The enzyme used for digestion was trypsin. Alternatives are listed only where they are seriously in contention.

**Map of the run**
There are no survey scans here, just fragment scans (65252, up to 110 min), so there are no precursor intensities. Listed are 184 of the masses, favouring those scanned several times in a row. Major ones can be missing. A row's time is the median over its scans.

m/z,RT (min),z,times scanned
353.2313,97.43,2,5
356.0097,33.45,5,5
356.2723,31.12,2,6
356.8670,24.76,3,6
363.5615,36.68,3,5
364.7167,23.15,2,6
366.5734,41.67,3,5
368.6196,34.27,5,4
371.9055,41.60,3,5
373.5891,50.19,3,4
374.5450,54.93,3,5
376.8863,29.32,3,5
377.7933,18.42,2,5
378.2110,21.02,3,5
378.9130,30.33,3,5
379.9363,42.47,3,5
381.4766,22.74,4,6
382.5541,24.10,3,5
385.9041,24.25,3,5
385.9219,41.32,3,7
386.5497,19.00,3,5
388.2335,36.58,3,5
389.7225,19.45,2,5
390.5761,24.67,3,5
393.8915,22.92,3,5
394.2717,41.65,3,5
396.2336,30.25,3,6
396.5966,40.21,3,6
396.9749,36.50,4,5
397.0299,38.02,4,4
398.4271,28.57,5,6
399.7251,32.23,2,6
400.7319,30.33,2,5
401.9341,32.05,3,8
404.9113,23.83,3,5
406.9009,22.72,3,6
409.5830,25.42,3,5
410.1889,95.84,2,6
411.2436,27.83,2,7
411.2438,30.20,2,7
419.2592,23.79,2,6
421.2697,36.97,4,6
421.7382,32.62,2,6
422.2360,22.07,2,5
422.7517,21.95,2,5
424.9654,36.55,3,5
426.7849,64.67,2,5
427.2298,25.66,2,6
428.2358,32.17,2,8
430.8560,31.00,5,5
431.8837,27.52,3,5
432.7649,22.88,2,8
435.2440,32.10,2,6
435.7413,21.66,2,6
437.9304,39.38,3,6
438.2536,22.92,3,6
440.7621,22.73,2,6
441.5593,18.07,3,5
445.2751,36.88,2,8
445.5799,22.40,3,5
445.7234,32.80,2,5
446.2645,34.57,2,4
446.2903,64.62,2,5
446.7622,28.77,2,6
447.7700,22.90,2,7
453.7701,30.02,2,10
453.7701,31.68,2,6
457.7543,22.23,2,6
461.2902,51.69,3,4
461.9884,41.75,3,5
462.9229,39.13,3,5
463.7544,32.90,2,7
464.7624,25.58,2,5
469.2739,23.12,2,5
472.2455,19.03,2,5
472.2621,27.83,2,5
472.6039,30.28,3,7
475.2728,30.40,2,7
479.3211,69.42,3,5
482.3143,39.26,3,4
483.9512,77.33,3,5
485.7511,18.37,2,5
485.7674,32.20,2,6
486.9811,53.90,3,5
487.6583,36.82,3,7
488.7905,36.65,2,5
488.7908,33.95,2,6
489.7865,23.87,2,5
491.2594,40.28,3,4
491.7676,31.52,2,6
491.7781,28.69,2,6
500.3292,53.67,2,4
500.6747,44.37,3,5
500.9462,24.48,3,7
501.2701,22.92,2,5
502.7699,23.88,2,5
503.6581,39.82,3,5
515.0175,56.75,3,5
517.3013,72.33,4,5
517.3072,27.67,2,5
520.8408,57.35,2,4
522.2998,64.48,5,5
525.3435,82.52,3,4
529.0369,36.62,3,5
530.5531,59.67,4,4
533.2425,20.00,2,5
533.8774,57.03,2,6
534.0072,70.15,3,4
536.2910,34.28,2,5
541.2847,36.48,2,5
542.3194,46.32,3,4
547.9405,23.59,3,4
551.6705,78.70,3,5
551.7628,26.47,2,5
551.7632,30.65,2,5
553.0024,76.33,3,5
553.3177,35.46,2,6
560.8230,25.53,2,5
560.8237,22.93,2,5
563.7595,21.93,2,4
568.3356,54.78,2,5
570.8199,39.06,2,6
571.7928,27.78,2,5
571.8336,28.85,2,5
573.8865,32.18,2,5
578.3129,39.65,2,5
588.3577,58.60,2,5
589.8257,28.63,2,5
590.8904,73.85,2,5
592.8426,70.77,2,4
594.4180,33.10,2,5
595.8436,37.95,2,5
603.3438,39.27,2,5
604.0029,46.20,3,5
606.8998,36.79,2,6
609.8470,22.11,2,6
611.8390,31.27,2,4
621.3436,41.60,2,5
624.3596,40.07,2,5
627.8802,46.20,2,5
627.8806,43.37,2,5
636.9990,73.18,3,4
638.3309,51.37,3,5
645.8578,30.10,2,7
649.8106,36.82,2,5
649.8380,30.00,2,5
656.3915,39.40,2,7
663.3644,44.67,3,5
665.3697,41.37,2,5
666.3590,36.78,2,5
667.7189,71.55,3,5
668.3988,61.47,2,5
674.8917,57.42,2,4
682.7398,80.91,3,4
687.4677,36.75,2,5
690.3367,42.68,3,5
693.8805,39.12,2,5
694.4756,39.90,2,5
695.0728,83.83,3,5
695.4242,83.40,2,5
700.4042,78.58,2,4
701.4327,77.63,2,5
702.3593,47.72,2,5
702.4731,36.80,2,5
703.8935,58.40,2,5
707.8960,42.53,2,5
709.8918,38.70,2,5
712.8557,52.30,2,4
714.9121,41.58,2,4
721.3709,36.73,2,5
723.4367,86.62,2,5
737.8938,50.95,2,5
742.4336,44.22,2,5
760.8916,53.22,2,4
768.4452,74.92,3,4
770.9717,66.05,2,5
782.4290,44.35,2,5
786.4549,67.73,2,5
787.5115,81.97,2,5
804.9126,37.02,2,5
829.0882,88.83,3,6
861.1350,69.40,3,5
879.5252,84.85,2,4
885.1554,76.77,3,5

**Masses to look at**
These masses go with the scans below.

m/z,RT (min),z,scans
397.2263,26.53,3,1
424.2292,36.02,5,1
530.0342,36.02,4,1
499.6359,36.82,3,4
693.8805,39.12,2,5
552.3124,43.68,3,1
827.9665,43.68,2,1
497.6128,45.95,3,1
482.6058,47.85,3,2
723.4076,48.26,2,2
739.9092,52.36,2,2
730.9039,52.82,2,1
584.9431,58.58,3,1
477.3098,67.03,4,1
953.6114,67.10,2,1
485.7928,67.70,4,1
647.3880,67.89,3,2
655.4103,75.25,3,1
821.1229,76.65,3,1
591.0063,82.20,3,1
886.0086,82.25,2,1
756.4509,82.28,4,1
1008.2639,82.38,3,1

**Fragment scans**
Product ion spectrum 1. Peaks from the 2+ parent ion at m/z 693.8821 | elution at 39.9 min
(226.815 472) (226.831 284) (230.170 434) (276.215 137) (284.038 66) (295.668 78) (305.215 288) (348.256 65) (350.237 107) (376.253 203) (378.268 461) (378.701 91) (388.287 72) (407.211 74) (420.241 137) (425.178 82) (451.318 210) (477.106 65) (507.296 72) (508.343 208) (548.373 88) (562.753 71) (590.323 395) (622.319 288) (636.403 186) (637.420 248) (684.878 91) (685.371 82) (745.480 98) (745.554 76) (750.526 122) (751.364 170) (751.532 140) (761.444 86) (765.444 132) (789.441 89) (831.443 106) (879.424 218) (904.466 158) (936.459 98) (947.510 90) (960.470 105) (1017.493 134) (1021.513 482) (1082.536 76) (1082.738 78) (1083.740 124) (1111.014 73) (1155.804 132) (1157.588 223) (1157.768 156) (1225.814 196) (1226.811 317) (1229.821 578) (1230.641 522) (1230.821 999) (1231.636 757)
Top candidate: [+304.2071]-AMDEQGK[+304.2071]
ID confidence: confident
Peak assignments: 305.22 -> cleaved tag | 348.26 -> a1 | 376.25 -> b1 | 451.32 -> y1 | 507.30 -> b2 | 508.34 -> y2 | 622.32 -> b3 | 636.40 -> y3 | 684.88 -> parent-H2O++ | 685.37 -> parent-NH3++ | 751.36 -> b4 | 765.44 -> y4 | 879.42 -> b5

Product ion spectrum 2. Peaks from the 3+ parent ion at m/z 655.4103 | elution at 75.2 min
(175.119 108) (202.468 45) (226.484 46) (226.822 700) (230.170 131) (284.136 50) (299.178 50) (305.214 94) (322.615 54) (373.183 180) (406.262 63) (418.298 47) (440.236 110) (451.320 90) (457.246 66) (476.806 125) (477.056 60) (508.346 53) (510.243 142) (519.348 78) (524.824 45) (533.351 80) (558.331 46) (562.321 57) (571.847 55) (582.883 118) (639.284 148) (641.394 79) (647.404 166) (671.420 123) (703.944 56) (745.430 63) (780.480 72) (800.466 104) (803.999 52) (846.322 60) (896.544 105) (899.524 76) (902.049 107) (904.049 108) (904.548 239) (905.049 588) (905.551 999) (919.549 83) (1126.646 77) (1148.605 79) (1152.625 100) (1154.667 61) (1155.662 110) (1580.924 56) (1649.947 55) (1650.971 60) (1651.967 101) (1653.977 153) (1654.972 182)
Top candidate: [+304.2071]-TK[+304.2071]NLVELAQLAR
ID confidence: confident
Peak assignments: 175.12 -> y1 | 305.21 -> cleaved tag | 406.26 -> b1 | 476.81 -> b3++ | 533.35 -> b4++ | 558.33 -> y5 | 582.88 -> b5++ | 647.40 -> b6++ | 671.42 -> y6 | 703.94 -> b7++ | 800.47 -> y7 | 899.52 -> y8 | 1126.65 -> y10

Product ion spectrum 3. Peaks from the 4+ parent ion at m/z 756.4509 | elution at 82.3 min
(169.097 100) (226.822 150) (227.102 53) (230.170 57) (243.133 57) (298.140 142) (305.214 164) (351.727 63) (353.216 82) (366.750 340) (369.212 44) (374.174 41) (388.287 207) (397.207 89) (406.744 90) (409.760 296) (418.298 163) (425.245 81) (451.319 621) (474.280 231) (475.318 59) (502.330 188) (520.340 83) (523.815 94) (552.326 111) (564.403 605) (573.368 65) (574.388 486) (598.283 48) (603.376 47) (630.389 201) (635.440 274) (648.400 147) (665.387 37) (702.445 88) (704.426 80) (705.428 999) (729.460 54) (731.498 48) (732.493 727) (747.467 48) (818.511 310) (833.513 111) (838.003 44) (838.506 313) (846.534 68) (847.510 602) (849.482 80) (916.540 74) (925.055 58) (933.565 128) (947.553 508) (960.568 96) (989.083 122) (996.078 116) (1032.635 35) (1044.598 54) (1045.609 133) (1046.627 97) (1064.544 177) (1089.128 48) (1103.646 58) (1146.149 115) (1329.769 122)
Top candidate: [+304.2071]-IGVMIEVGASK[+304.2071]PEAVSNPALK[+304.2071]
ID confidence: confident
Peak assignments: 169.10 -> internal PA | 227.10 -> internal PE | 243.13 -> internal IE | 298.14 -> internal PEA | 305.21 -> cleaved tag | 366.75 -> y4++ | 374.17 -> internal MIE | 397.21 -> internal PEAV | 418.30 -> b1 | 451.32 -> y1 | 475.32 -> b2 | 502.33 -> internal SK[+304.2071]-H2O | 520.34 -> internal SK[+304.2071] | 564.40 -> y2 | 574.39 -> b3 | 598.28 -> internal PEAVSN | 635.44 -> y3 | 648.40 -> internal GASK[+304.2071] | 665.39 -> y10++ | 705.43 -> b4 | 732.49 -> y4 | 818.51 -> b5 | 838.51 -> b11-H2O++ | 846.53 -> y5 | 847.51 -> b11++ | 916.54 -> y6-NH3 | 925.06 -> y12++ | 933.57 -> y6 | 947.55 -> b6 | 989.08 -> y14++ | 996.08 -> b14++ | 1032.64 -> y7 | 1045.61 -> b15++ | 1046.63 -> b7 | 1089.13 -> b16++ | 1103.65 -> b8 | 1146.15 -> b17++ | 1329.77 -> y10
Apparently also in the isolation window: [+304.2071]-LNAVM[+15.9949]IQIPIGLEDQHR, 3+, precursor 756.42. Ions: 603.38 -> b3 | 702.45 -> b4 | 849.48 -> b5 | 1064.54 -> y9

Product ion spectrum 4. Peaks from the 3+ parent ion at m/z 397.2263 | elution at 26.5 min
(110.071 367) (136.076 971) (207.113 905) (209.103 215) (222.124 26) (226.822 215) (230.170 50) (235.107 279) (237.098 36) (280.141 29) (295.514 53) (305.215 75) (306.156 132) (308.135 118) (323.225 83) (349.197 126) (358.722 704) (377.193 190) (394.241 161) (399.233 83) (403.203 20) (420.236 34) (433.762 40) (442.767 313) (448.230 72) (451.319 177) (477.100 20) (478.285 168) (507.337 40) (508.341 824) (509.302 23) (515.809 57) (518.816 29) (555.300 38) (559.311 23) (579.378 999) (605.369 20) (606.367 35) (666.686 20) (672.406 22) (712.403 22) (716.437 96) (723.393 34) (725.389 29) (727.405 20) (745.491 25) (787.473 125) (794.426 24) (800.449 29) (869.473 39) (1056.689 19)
Top candidate: AYAPAHAGK[+304.2071]
ID confidence: confident
Peak assignments: 110.07 -> H immonium | 136.08 -> Y immonium | 207.11 -> a2 | 209.10 -> internal AH | 235.11 -> b2 | 280.14 -> internal AHA | 295.51 -> y6+++ | 305.22 -> cleaved tag | 306.16 -> internal PAH | 358.72 -> y4++ | 377.19 -> internal APAH | 394.24 -> y5++ | 442.77 -> y6++ | 451.32 -> y1 | 478.29 -> y7++ | 508.34 -> y2 | 579.38 -> y3 | 716.44 -> y4 | 787.47 -> y5

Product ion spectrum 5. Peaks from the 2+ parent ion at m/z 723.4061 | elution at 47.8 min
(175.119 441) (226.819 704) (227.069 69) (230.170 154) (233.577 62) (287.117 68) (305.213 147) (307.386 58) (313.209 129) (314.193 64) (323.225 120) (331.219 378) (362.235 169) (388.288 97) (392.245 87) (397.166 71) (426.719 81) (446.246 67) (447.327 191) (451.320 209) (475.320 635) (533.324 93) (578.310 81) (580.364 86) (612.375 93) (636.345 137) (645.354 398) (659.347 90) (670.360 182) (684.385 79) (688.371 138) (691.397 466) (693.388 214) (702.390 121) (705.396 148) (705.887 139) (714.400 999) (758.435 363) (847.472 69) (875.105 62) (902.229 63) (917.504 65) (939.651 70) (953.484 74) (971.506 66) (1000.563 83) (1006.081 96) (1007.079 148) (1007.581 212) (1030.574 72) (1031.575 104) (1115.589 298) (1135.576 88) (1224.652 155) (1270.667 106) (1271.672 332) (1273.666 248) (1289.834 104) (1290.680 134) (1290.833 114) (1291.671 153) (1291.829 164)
Top candidate: [+304.2071]-GIPADLEDRR
ID confidence: confident
Peak assignments: 175.12 -> y1 | 305.21 -> cleaved tag | 313.21 -> y2-H2O | 314.19 -> y2-NH3 | 331.22 -> y2 | 362.24 -> b1 | 446.25 -> y3 | 447.33 -> a2 | 475.32 -> b2 | 636.35 -> b9++ | 670.36 -> y5-H2O | 688.37 -> y5 | 714.40 -> parent-H2O++ | 758.44 -> b5 | 953.48 -> y8-H2O | 1000.56 -> b7 | 1115.59 -> b8

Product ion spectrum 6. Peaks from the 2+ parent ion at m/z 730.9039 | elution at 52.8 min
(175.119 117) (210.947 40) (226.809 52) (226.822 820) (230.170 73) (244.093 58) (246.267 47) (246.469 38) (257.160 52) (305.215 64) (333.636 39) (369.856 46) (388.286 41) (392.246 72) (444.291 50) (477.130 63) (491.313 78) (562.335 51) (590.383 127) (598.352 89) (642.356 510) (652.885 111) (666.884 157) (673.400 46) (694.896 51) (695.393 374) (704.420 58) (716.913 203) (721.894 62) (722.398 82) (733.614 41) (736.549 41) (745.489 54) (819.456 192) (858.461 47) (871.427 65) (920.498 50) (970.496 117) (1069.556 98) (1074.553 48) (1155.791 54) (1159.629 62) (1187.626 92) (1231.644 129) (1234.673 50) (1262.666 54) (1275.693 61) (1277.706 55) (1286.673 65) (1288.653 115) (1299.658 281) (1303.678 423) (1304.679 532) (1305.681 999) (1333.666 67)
Top candidate: [+304.2071]-SVVNDTD[-18.0106]GIVR
ID confidence: likely
Alternatives: [+304.2071]-SVVNDT[-18.0106]DGIVR, unlikely
The fragments leave the site open.
Peak assignments (best match): 175.12 -> y1 | 257.16 -> y2-NH3 | 305.22 -> cleaved tag | 392.25 -> b1 | 444.29 -> y4 | 491.31 -> b2 | 590.38 -> b3 | 642.36 -> y6 | 704.42 -> b4 | 721.89 -> parent-H2O++ | 722.40 -> parent-NH3++ | 819.46 -> b5 | 871.43 -> y8 | 920.50 -> b6 | 970.50 -> y9 | 1069.56 -> y10 | 1074.55 -> b8 | 1159.63 -> a9 | 1187.63 -> b9 | 1286.67 -> b10

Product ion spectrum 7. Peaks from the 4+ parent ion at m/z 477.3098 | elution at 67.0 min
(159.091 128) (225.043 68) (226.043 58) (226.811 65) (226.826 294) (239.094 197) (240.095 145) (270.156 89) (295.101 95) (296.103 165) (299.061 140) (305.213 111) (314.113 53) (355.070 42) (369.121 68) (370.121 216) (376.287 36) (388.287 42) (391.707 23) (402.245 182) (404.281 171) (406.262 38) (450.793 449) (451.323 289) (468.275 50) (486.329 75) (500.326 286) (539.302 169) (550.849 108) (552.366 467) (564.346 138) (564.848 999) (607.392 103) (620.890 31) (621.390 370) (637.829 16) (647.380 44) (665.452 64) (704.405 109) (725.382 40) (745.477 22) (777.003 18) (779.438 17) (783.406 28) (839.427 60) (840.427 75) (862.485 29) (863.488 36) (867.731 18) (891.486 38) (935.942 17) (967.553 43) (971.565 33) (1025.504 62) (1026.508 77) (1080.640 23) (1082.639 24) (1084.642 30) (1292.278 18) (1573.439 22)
Top candidate: [+304.2071]-YK[+304.2071]VELITK[+304.2071]
ID confidence: confident
Peak assignments: 305.21 -> cleaved tag | 450.79 -> b2++ | 451.32 -> y1 | 468.28 -> b1 | 500.33 -> b3++ | 552.37 -> y2 | 564.85 -> b4++ | 621.39 -> b5++ | 665.45 -> y3
Apparently also in the isolation window: [+304.2071]-VWGGWHLNR, 3+, precursor 476.93. Ions: 402.25 -> y3 | 539.30 -> y4 | 647.38 -> b3 | 704.41 -> b4 | 725.38 -> y5 | 839.43 -> y7 | 1025.50 -> y8

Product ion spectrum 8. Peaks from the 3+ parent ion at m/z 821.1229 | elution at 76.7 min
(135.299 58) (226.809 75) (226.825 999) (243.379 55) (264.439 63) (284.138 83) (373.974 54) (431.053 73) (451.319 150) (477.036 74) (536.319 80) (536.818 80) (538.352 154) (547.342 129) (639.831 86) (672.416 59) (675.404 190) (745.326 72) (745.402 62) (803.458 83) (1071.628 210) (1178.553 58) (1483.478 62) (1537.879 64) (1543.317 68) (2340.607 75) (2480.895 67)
Top candidate: [+304.2071]-LEQQM[+15.9949]NNVLPWLHSK[+304.2071]
ID confidence: probable
Peak assignments: 451.32 -> y1 | 536.32 -> y6++ | 536.82 -> y6++ M+1 | 538.35 -> y2 | 547.34 -> b2 | 675.40 -> b3 | 803.46 -> b4 | 1071.63 -> y6

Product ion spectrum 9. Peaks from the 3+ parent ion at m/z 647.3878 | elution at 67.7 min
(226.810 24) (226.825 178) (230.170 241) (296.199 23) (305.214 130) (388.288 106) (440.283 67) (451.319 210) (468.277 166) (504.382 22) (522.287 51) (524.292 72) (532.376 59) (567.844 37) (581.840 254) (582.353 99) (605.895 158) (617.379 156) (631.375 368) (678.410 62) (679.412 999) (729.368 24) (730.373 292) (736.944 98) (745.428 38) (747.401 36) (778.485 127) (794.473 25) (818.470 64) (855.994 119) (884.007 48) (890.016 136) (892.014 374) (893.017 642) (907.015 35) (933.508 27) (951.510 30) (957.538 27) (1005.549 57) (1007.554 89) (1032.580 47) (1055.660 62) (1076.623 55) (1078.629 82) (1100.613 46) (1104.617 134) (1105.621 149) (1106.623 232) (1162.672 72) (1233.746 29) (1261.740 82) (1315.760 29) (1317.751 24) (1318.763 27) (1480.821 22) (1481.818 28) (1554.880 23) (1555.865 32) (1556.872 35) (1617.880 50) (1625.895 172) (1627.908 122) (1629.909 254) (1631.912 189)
Top candidate: [+304.2071]-YFDK[+304.2071]VPMK[+304.2071]
ID confidence: confident
Peak assignments: 305.21 -> cleaved tag | 440.28 -> a1 | 451.32 -> y1 | 468.28 -> b1 | 581.84 -> b4++ | 605.90 -> y5++ | 631.38 -> b5++ | 679.41 -> y3 | 730.37 -> b3 | 736.94 -> y7++ | 745.43 -> b7++ | 778.49 -> y4 | 794.47 -> internal FDK[+304.2071]V | 1162.67 -> b4 | 1233.75 -> a5 | 1261.74 -> b5

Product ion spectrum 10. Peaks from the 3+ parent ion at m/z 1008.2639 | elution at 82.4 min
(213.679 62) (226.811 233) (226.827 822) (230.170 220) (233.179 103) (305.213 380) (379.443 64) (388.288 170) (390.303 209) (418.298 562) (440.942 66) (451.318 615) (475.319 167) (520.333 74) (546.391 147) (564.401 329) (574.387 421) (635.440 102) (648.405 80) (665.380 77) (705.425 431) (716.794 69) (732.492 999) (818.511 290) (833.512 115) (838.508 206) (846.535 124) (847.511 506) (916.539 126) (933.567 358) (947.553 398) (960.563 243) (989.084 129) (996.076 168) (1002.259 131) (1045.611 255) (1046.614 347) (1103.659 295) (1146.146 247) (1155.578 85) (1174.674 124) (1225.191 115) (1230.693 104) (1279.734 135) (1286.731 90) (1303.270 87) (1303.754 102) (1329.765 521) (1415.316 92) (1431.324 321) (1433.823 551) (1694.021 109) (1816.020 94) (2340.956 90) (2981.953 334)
Same neutral mass as scan 3, in a different charge state and at about the same time. Shared peaks include that scan's y1, y2, y3, y4, y5, y6, y10 and y14++.
Top candidate: [+304.2071]-IGVMIEVGASK[+304.2071]PEAVSNPALK[+304.2071]
ID confidence: confident
Peak assignments: 305.21 -> cleaved tag | 390.30 -> a1 | 418.30 -> b1 | 451.32 -> y1 | 475.32 -> b2 | 546.39 -> a3 | 564.40 -> y2 | 574.39 -> b3 | 635.44 -> y3 | 705.43 -> b4 | 732.49 -> y4 | 818.51 -> b5 | 838.51 -> b11-H2O++ | 846.54 -> y5 | 847.51 -> b11++ | 916.54 -> y6-NH3 | 933.57 -> y6 | 947.55 -> b6 | 960.56 -> b13++ | 989.08 -> y14++ | 996.08 -> b14++ | 1002.26 -> parent-H2O+++ | 1045.61 -> b15++ | 1046.61 -> b7 | 1146.15 -> b17++ | 1174.67 -> b9 | 1225.19 -> y18++ | 1286.73 -> b20++ | 1329.77 -> y10 | 1694.02 -> b11

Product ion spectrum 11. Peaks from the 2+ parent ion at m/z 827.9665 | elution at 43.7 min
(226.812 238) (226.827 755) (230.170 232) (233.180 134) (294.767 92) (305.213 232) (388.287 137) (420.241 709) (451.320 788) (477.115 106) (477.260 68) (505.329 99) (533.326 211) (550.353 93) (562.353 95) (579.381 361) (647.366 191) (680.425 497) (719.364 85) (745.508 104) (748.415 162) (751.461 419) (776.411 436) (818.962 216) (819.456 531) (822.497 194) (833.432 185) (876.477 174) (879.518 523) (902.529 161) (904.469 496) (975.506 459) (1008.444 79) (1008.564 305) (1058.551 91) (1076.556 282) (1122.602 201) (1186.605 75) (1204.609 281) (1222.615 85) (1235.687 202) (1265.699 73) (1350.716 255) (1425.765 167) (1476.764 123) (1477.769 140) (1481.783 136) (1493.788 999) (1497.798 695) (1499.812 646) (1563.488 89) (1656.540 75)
Top candidate: [+304.2071]-DLNEGAATQK[+304.2071]
ID confidence: confident
Peak assignments: 305.21 -> cleaved tag | 420.24 -> b1 | 451.32 -> y1 | 505.33 -> a2 | 533.33 -> b2 | 562.35 -> y2-NH3 | 579.38 -> y2 | 647.37 -> b3 | 680.43 -> y3 | 748.42 -> a4 | 751.46 -> y4 | 776.41 -> b4 | 818.96 -> parent-H2O++ | 819.46 -> parent-NH3++ | 822.50 -> y5 | 833.43 -> b5 | 876.48 -> a6 | 879.52 -> y6 | 904.47 -> b6 | 975.51 -> b7 | 1008.56 -> y7 | 1058.55 -> b8-H2O | 1076.56 -> b8 | 1122.60 -> y8 | 1186.61 -> b9-H2O | 1204.61 -> b9 | 1235.69 -> y9

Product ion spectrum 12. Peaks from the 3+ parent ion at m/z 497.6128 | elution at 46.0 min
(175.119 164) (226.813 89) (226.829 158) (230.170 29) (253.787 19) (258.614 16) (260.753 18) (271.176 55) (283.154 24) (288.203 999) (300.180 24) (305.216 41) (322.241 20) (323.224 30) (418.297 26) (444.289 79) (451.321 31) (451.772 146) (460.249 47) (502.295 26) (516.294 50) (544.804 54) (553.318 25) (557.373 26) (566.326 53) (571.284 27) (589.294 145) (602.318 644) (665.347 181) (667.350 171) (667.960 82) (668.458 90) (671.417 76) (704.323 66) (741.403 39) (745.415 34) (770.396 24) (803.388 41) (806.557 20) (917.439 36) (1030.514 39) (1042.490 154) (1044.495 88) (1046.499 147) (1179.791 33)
Top candidate: [+304.2071]-RLNVDEGDLR
ID confidence: confident
Peak assignments: 175.12 -> y1 | 271.18 -> y2-NH3 | 288.20 -> y2 | 305.22 -> cleaved tag | 451.77 -> b5++ | 460.25 -> y4 | 516.29 -> b6++ | 544.80 -> b7++ | 557.37 -> b2-NH3 | 571.28 -> y5-H2O | 589.29 -> y5 | 602.32 -> b8++ | 671.42 -> b3-NH3 | 704.32 -> y6 | 803.39 -> y7 | 917.44 -> y8 | 1030.51 -> y9

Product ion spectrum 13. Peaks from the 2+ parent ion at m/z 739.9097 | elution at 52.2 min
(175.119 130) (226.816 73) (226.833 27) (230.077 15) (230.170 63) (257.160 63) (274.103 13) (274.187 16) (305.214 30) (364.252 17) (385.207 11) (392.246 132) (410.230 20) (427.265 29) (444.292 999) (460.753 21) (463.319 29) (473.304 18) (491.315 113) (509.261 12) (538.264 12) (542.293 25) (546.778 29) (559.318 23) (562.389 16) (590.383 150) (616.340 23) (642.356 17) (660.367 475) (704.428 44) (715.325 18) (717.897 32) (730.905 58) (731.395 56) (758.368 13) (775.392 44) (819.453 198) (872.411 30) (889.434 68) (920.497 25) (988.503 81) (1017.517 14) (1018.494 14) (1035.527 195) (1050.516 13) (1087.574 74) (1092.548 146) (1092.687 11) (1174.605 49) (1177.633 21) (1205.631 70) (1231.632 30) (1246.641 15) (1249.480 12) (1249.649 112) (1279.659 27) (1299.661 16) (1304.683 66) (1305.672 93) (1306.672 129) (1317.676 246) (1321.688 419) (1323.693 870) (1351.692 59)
Top candidate: [+304.2071]-SVVNDTDGIVR
ID confidence: confident
Peak assignments: 175.12 -> y1 | 230.08 -> internal ND | 257.16 -> y2-NH3 | 274.10 -> internal TDG | 274.19 -> y2 | 305.21 -> cleaved tag | 364.25 -> a1 | 385.21 -> internal DGIV | 392.25 -> b1 | 427.27 -> y4-NH3 | 444.29 -> y4 | 463.32 -> a2 | 473.30 -> b2-H2O | 491.32 -> b2 | 542.29 -> y5-NH3 | 559.32 -> y5 | 562.39 -> a3 | 590.38 -> b3 | 642.36 -> y6-H2O | 660.37 -> y6 | 704.43 -> b4 | 730.91 -> parent-H2O++ | 731.40 -> parent-NH3++ | 758.37 -> y7-NH3 | 775.39 -> y7 | 819.45 -> b5 | 872.41 -> y8-NH3 | 889.43 -> y8 | 920.50 -> b6 | 988.50 -> y9 | 1017.52 -> b7-H2O | 1018.49 -> b7-NH3 | 1035.53 -> b7 | 1087.57 -> y10 | 1092.55 -> b8 | 1177.63 -> a9 | 1205.63 -> b9

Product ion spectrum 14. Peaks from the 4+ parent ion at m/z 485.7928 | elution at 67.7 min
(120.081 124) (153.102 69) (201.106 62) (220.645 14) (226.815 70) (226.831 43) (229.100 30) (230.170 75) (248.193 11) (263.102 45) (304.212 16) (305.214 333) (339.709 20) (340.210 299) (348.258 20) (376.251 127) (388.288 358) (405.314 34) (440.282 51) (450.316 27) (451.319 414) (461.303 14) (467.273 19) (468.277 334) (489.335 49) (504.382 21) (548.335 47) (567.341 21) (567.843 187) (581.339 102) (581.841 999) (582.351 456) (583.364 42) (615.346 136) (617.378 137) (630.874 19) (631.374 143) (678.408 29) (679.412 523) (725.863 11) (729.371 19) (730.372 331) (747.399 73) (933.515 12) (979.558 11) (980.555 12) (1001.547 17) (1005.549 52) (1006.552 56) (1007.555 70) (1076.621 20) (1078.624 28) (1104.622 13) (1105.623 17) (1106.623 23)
Same neutral mass as scan 9, in a different charge state and at about the same time. Recurring here: scan 9's b1, b3, b4++, b5++, y1 and y3.
Top candidate: [+304.2071]-YFDK[+304.2071]VPMK[+304.2071]
ID confidence: confident
Peak assignments: 120.08 -> F immonium | 201.11 -> internal PM-CO | 229.10 -> internal PM | 263.10 -> internal FD | 305.21 -> cleaved tag | 340.21 -> y3++ | 440.28 -> a1 | 451.32 -> y1 | 468.28 -> b1 | 548.34 -> internal DK[+304.2071] | 581.84 -> b4++ | 615.35 -> b2 | 631.37 -> b5++ | 679.41 -> y3 | 730.37 -> b3

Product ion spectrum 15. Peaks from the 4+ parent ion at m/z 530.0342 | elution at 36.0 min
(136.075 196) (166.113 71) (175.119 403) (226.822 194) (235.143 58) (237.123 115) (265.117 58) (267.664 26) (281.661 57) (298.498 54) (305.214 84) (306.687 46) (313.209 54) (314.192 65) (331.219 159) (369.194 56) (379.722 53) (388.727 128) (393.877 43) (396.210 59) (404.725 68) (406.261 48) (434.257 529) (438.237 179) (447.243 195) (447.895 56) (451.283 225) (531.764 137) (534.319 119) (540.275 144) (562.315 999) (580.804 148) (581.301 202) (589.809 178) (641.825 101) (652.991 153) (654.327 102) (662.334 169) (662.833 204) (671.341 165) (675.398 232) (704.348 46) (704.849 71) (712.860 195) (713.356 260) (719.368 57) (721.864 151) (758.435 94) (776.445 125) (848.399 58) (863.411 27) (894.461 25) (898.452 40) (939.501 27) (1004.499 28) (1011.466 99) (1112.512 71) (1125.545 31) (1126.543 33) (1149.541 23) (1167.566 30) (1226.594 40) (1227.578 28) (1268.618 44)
Top candidate: [+304.2071]-EQITYVADRPGHDRR
ID confidence: confident
Peak assignments: 136.08 -> Y immonium | 166.11 -> y2++ | 175.12 -> y1 | 237.12 -> internal TY-CO | 265.12 -> internal TY | 298.50 -> y7+++ | 305.21 -> cleaved tag | 313.21 -> y2-H2O | 314.19 -> y2-NH3 | 331.22 -> y2 | 369.19 -> y6++ | 406.26 -> a1 | 434.26 -> b1 | 438.24 -> y7-H2O++ | 447.24 -> y7++ | 447.90 -> y11+++ | 531.76 -> y9-NH3++ | 534.32 -> a2 | 540.28 -> y9++ | 562.32 -> b2 | 580.80 -> y10-H2O++ | 581.30 -> y10-NH3++ | 589.81 -> y10++ | 662.33 -> y11-H2O++ | 662.83 -> y11-NH3++ | 671.34 -> y11++ | 675.40 -> b3 | 712.86 -> y12-H2O++ | 713.36 -> y12-NH3++ | 719.37 -> y6-H2O | 721.86 -> y12++ | 758.44 -> b4-H2O | 776.45 -> b4 | 939.50 -> b5

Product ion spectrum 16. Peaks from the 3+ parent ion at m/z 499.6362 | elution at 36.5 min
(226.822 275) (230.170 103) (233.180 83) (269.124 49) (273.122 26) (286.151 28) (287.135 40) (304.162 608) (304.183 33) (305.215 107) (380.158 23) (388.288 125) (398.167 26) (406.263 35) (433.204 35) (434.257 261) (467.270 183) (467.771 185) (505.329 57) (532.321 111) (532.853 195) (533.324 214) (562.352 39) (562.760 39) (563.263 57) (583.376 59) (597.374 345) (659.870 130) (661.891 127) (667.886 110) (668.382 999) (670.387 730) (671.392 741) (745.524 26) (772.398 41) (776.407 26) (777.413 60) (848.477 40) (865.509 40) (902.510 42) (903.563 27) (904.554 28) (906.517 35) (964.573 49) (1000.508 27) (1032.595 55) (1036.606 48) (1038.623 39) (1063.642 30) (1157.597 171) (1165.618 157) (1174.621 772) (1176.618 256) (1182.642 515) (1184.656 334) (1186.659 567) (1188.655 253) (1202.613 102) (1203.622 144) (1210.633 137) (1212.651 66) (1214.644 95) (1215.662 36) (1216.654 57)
Top candidate: [+304.2071]-EVVK[+304.2071]EER
ID confidence: confident
Peak assignments: 286.15 -> y2-H2O | 287.14 -> y2-NH3 | 304.16 -> y2 | 305.22 -> cleaved tag | 406.26 -> a1 | 433.20 -> y3 | 434.26 -> b1 | 505.33 -> a2 | 532.32 -> y6++ | 532.85 -> b4++ | 533.32 -> b2 | 597.37 -> b5++ | 661.89 -> b6++ | 848.48 -> y4-NH3 | 865.51 -> y4 | 964.57 -> y5 | 1063.64 -> y6

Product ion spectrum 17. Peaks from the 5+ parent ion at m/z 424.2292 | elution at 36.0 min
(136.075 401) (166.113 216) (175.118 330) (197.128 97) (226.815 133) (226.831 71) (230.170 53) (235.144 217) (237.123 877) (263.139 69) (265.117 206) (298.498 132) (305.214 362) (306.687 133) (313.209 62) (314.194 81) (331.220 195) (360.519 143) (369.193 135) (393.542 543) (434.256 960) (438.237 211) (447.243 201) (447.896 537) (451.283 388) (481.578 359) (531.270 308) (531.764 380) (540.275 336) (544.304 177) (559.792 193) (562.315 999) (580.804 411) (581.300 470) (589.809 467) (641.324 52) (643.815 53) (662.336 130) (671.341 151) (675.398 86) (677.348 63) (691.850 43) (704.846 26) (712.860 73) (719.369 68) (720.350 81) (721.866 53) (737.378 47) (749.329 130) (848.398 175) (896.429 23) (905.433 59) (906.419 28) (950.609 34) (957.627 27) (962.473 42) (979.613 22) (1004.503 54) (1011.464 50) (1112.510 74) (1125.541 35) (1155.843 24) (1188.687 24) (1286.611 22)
The same neutral mass as scan 15, at another charge and at about the same time. Shared peaks include that scan's y6++, y7++, y7+++, y9++, y10++, y11++, y11+++ and y12++.
Top candidate: [+304.2071]-EQITYVADRPGHDRR
ID confidence: confident
Peak assignments: 136.08 -> Y immonium | 166.11 -> y2++ | 175.12 -> y1 | 235.14 -> internal YV-CO | 237.12 -> internal TY-CO | 263.14 -> internal YV | 265.12 -> internal TY | 298.50 -> y7+++ | 305.21 -> cleaved tag | 313.21 -> y2-H2O | 314.19 -> y2-NH3 | 331.22 -> y2 | 360.52 -> y9+++ | 369.19 -> y6++ | 393.54 -> y10+++ | 434.26 -> b1 | 438.24 -> y7-H2O++ | 447.24 -> y7++ | 447.90 -> y11+++ | 481.58 -> y12+++ | 531.27 -> y9-H2O++ | 531.76 -> y9-NH3++ | 540.28 -> y9++ | 544.30 -> b2-H2O | 562.32 -> b2 | 580.80 -> y10-H2O++ | 581.30 -> y10-NH3++ | 589.81 -> y10++ | 662.34 -> y11-H2O++ | 671.34 -> y11++ | 675.40 -> b3 | 712.86 -> y12-H2O++ | 719.37 -> y6-H2O | 720.35 -> y6-NH3 | 721.87 -> y12++ | 737.38 -> y6

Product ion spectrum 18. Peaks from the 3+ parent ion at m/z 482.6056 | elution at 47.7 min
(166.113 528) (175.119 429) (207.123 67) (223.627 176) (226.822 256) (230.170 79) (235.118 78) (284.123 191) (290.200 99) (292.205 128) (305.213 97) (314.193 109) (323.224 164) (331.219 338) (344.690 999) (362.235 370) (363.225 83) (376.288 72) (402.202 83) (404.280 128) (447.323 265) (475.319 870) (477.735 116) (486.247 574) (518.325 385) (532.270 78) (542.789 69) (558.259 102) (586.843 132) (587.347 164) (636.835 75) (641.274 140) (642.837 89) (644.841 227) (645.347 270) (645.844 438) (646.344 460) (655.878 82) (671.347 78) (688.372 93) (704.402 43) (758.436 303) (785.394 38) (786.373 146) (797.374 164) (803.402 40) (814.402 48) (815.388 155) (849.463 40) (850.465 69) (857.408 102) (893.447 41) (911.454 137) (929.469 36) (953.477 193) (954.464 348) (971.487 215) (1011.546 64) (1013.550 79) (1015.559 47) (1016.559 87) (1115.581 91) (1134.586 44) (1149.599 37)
Same neutral mass as scan 5, at another charge and at about the same time. The peaks in common include that scan's b1, b2, b5, b8, y1, y2 and y5.
Top candidate: [+304.2071]-GIPADLEDRR
ID confidence: confident
Peak assignments: 166.11 -> y2++ | 175.12 -> y1 | 223.63 -> y3++ | 284.12 -> internal PAD | 305.21 -> cleaved tag | 314.19 -> y2-NH3 | 331.22 -> y2 | 344.69 -> y5++ | 362.24 -> b1 | 402.20 -> y6++ | 447.32 -> a2 | 475.32 -> b2 | 477.74 -> y8-NH3++ | 486.25 -> y8++ | 542.79 -> y9++ | 558.26 -> y4-NH3 | 641.27 -> internal PADLED | 671.35 -> y5-NH3 | 688.37 -> y5 | 758.44 -> b5 | 785.39 -> y6-H2O | 786.37 -> y6-NH3 | 803.40 -> y6 | 857.41 -> y7-NH3 | 953.48 -> y8-H2O | 954.46 -> y8-NH3 | 971.49 -> y8 | 1115.58 -> b8

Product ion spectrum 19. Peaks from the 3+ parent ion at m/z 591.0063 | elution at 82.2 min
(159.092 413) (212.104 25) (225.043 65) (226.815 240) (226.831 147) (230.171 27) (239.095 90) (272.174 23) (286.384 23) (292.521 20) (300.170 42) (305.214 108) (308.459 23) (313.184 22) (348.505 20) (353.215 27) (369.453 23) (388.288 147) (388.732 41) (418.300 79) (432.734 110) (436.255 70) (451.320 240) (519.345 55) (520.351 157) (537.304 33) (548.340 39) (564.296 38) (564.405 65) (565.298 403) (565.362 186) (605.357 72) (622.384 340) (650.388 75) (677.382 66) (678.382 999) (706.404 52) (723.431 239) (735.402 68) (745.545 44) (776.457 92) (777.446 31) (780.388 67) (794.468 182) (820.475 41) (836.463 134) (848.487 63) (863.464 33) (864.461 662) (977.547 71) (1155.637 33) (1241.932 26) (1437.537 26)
Top candidate: [+304.2071]-MELWIATGNK[+304.2071]
ID confidence: confident
Peak assignments: 159.09 -> W immonium | 272.17 -> internal LW-CO | 300.17 -> internal LW | 305.21 -> cleaved tag | 353.22 -> y4-H2O++ | 388.73 -> y5-H2O++ | 436.26 -> b1 | 451.32 -> y1 | 537.30 -> a2 | 548.34 -> y2-NH3 | 565.30 -> b2 | 565.36 -> y2 | 605.36 -> y3-NH3 | 622.38 -> y3 | 650.39 -> a3 | 678.38 -> b3 | 706.40 -> y4-NH3 | 723.43 -> y4 | 776.46 -> y5-H2O | 777.45 -> y5-NH3 | 794.47 -> y5 | 836.46 -> a4 | 864.46 -> b4 | 977.55 -> b5

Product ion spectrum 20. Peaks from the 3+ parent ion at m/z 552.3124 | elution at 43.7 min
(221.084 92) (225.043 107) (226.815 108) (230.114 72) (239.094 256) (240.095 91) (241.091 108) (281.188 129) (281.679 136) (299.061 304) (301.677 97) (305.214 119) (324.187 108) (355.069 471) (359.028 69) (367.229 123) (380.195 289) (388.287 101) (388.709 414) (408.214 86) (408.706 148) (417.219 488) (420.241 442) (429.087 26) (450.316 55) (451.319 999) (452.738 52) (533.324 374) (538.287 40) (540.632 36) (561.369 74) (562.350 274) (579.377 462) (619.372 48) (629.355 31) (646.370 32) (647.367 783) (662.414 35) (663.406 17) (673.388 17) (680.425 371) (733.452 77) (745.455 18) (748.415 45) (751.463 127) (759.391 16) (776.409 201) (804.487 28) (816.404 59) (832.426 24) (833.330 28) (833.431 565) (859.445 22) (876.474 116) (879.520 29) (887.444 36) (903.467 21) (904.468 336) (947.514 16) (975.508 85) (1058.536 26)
Same neutral mass as scan 11, in a different charge state and at about the same time. The peaks in common include that scan's b5, b6, b7, y1, y2, y3, y4 and y6.
Top candidate: [+304.2071]-DLNEGAATQK[+304.2071]
ID confidence: confident
Peak assignments: 230.11 -> internal TQ | 281.68 -> y2-NH3++ | 305.21 -> cleaved tag | 367.23 -> y4-H2O++ | 420.24 -> b1 | 451.32 -> y1 | 533.32 -> b2 | 561.37 -> y2-H2O | 562.35 -> y2-NH3 | 579.38 -> y2 | 619.37 -> a3 | 629.36 -> b3-H2O | 647.37 -> b3 | 662.41 -> y3-H2O | 680.43 -> y3 | 733.45 -> y4-H2O | 748.42 -> a4 | 751.46 -> y4 | 776.41 -> b4 | 804.49 -> y5-H2O | 816.40 -> b5-NH3 | 833.43 -> b5 | 876.47 -> a6 | 879.52 -> y6 | 887.44 -> b6-NH3 | 904.47 -> b6 | 947.51 -> a7 | 975.51 -> b7 | 1058.54 -> b8-H2O

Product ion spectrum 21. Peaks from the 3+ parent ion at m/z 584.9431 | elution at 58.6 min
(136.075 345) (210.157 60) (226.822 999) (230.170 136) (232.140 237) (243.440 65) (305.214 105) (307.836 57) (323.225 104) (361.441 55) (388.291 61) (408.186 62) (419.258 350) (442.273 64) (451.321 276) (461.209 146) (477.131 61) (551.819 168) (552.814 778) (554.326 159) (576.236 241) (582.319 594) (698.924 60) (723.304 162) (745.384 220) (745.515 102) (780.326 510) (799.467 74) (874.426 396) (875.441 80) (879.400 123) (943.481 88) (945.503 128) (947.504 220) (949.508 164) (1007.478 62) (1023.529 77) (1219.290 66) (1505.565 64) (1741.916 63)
Top candidate: [+304.2071]-NYYEVGFDNDGR
ID confidence: confident
Peak assignments: 136.08 -> Y immonium | 232.14 -> y2 | 305.21 -> cleaved tag | 419.26 -> b1 | 461.21 -> y4 | 554.33 -> a2 | 576.24 -> y5 | 582.32 -> b2 | 723.30 -> y6 | 745.38 -> b3 | 780.33 -> y7 | 874.43 -> b4 | 879.40 -> y8

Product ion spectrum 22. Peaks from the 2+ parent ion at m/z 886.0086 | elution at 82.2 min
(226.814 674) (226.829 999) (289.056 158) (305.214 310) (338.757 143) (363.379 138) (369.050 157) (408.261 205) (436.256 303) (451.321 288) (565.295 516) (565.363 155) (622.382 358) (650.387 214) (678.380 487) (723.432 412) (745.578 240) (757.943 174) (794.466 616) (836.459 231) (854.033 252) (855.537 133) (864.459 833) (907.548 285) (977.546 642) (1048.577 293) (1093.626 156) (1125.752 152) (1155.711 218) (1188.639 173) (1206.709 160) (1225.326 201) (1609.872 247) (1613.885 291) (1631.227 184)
The same neutral mass as scan 19, in a different charge state and at about the same time. Recurring here: scan 19's b3, b4, b5, y1, y2, y3, y4 and y5.
Top candidate: [+304.2071]-MELWIATGNK[+304.2071]
ID confidence: confident
Peak assignments: 305.21 -> cleaved tag | 408.26 -> a1 | 436.26 -> b1 | 451.32 -> y1 | 565.30 -> b2 | 565.36 -> y2 | 622.38 -> y3 | 650.39 -> a3 | 678.38 -> b3 | 723.43 -> y4 | 794.47 -> y5 | 836.46 -> a4 | 864.46 -> b4 | 907.55 -> y6 | 977.55 -> b5 | 1048.58 -> b6 | 1093.63 -> y7 | 1188.64 -> b8-H2O | 1206.71 -> y8

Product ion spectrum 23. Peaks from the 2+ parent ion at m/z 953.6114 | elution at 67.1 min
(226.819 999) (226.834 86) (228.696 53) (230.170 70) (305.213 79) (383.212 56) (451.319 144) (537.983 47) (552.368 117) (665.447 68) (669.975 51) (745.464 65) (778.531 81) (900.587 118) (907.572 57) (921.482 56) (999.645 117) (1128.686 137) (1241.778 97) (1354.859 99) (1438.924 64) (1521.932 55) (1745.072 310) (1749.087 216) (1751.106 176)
The same neutral mass as scan 7, in a different charge state and at about the same time. Recurring here: scan 7's y1, y2 and y3.
Top candidate: [+304.2071]-YK[+304.2071]VELITK[+304.2071]
ID confidence: confident
Peak assignments: 305.21 -> cleaved tag | 451.32 -> y1 | 552.37 -> y2 | 665.45 -> y3 | 778.53 -> y4 | 900.59 -> b2 | 907.57 -> y5 | 999.65 -> b3 | 1128.69 -> b4 | 1241.78 -> b5 | 1354.86 -> b6 | 1438.92 -> y7

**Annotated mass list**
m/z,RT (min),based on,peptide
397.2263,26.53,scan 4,AYAPAHAGK[+304.2071]
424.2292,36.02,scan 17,[+304.2071]-EQITYVADRPGHDRR
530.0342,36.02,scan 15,[+304.2071]-EQITYVADRPGHDRR
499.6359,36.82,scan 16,[+304.2071]-EVVK[+304.2071]EER
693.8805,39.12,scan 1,[+304.2071]-AMDEQGK[+304.2071]
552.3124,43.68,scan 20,[+304.2071]-DLNEGAATQK[+304.2071]
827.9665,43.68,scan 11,[+304.2071]-DLNEGAATQK[+304.2071]
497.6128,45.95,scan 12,[+304.2071]-RLNVDEGDLR
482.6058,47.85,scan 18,[+304.2071]-GIPADLEDRR
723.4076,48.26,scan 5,[+304.2071]-GIPADLEDRR
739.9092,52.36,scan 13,[+304.2071]-SVVNDTDGIVR
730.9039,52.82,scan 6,[+304.2071]-SVVNDTD[-18.0106]GIVR (site uncertain)
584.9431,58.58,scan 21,[+304.2071]-NYYEVGFDNDGR
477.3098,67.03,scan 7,[+304.2071]-YK[+304.2071]VELITK[+304.2071]
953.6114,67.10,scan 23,[+304.2071]-YK[+304.2071]VELITK[+304.2071]
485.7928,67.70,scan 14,[+304.2071]-YFDK[+304.2071]VPMK[+304.2071]
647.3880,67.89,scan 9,[+304.2071]-YFDK[+304.2071]VPMK[+304.2071]
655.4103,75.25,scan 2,[+304.2071]-TK[+304.2071]NLVELAQLAR
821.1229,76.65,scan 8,[+304.2071]-LEQQM[+15.9949]NNVLPWLHSK[+304.2071]
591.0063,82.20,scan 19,[+304.2071]-MELWIATGNK[+304.2071]
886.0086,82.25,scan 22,[+304.2071]-MELWIATGNK[+304.2071]
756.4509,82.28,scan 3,[+304.2071]-IGVMIEVGASK[+304.2071]PEAVSNPALK[+304.2071]
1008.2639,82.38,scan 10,[+304.2071]-IGVMIEVGASK[+304.2071]PEAVSNPALK[+304.2071]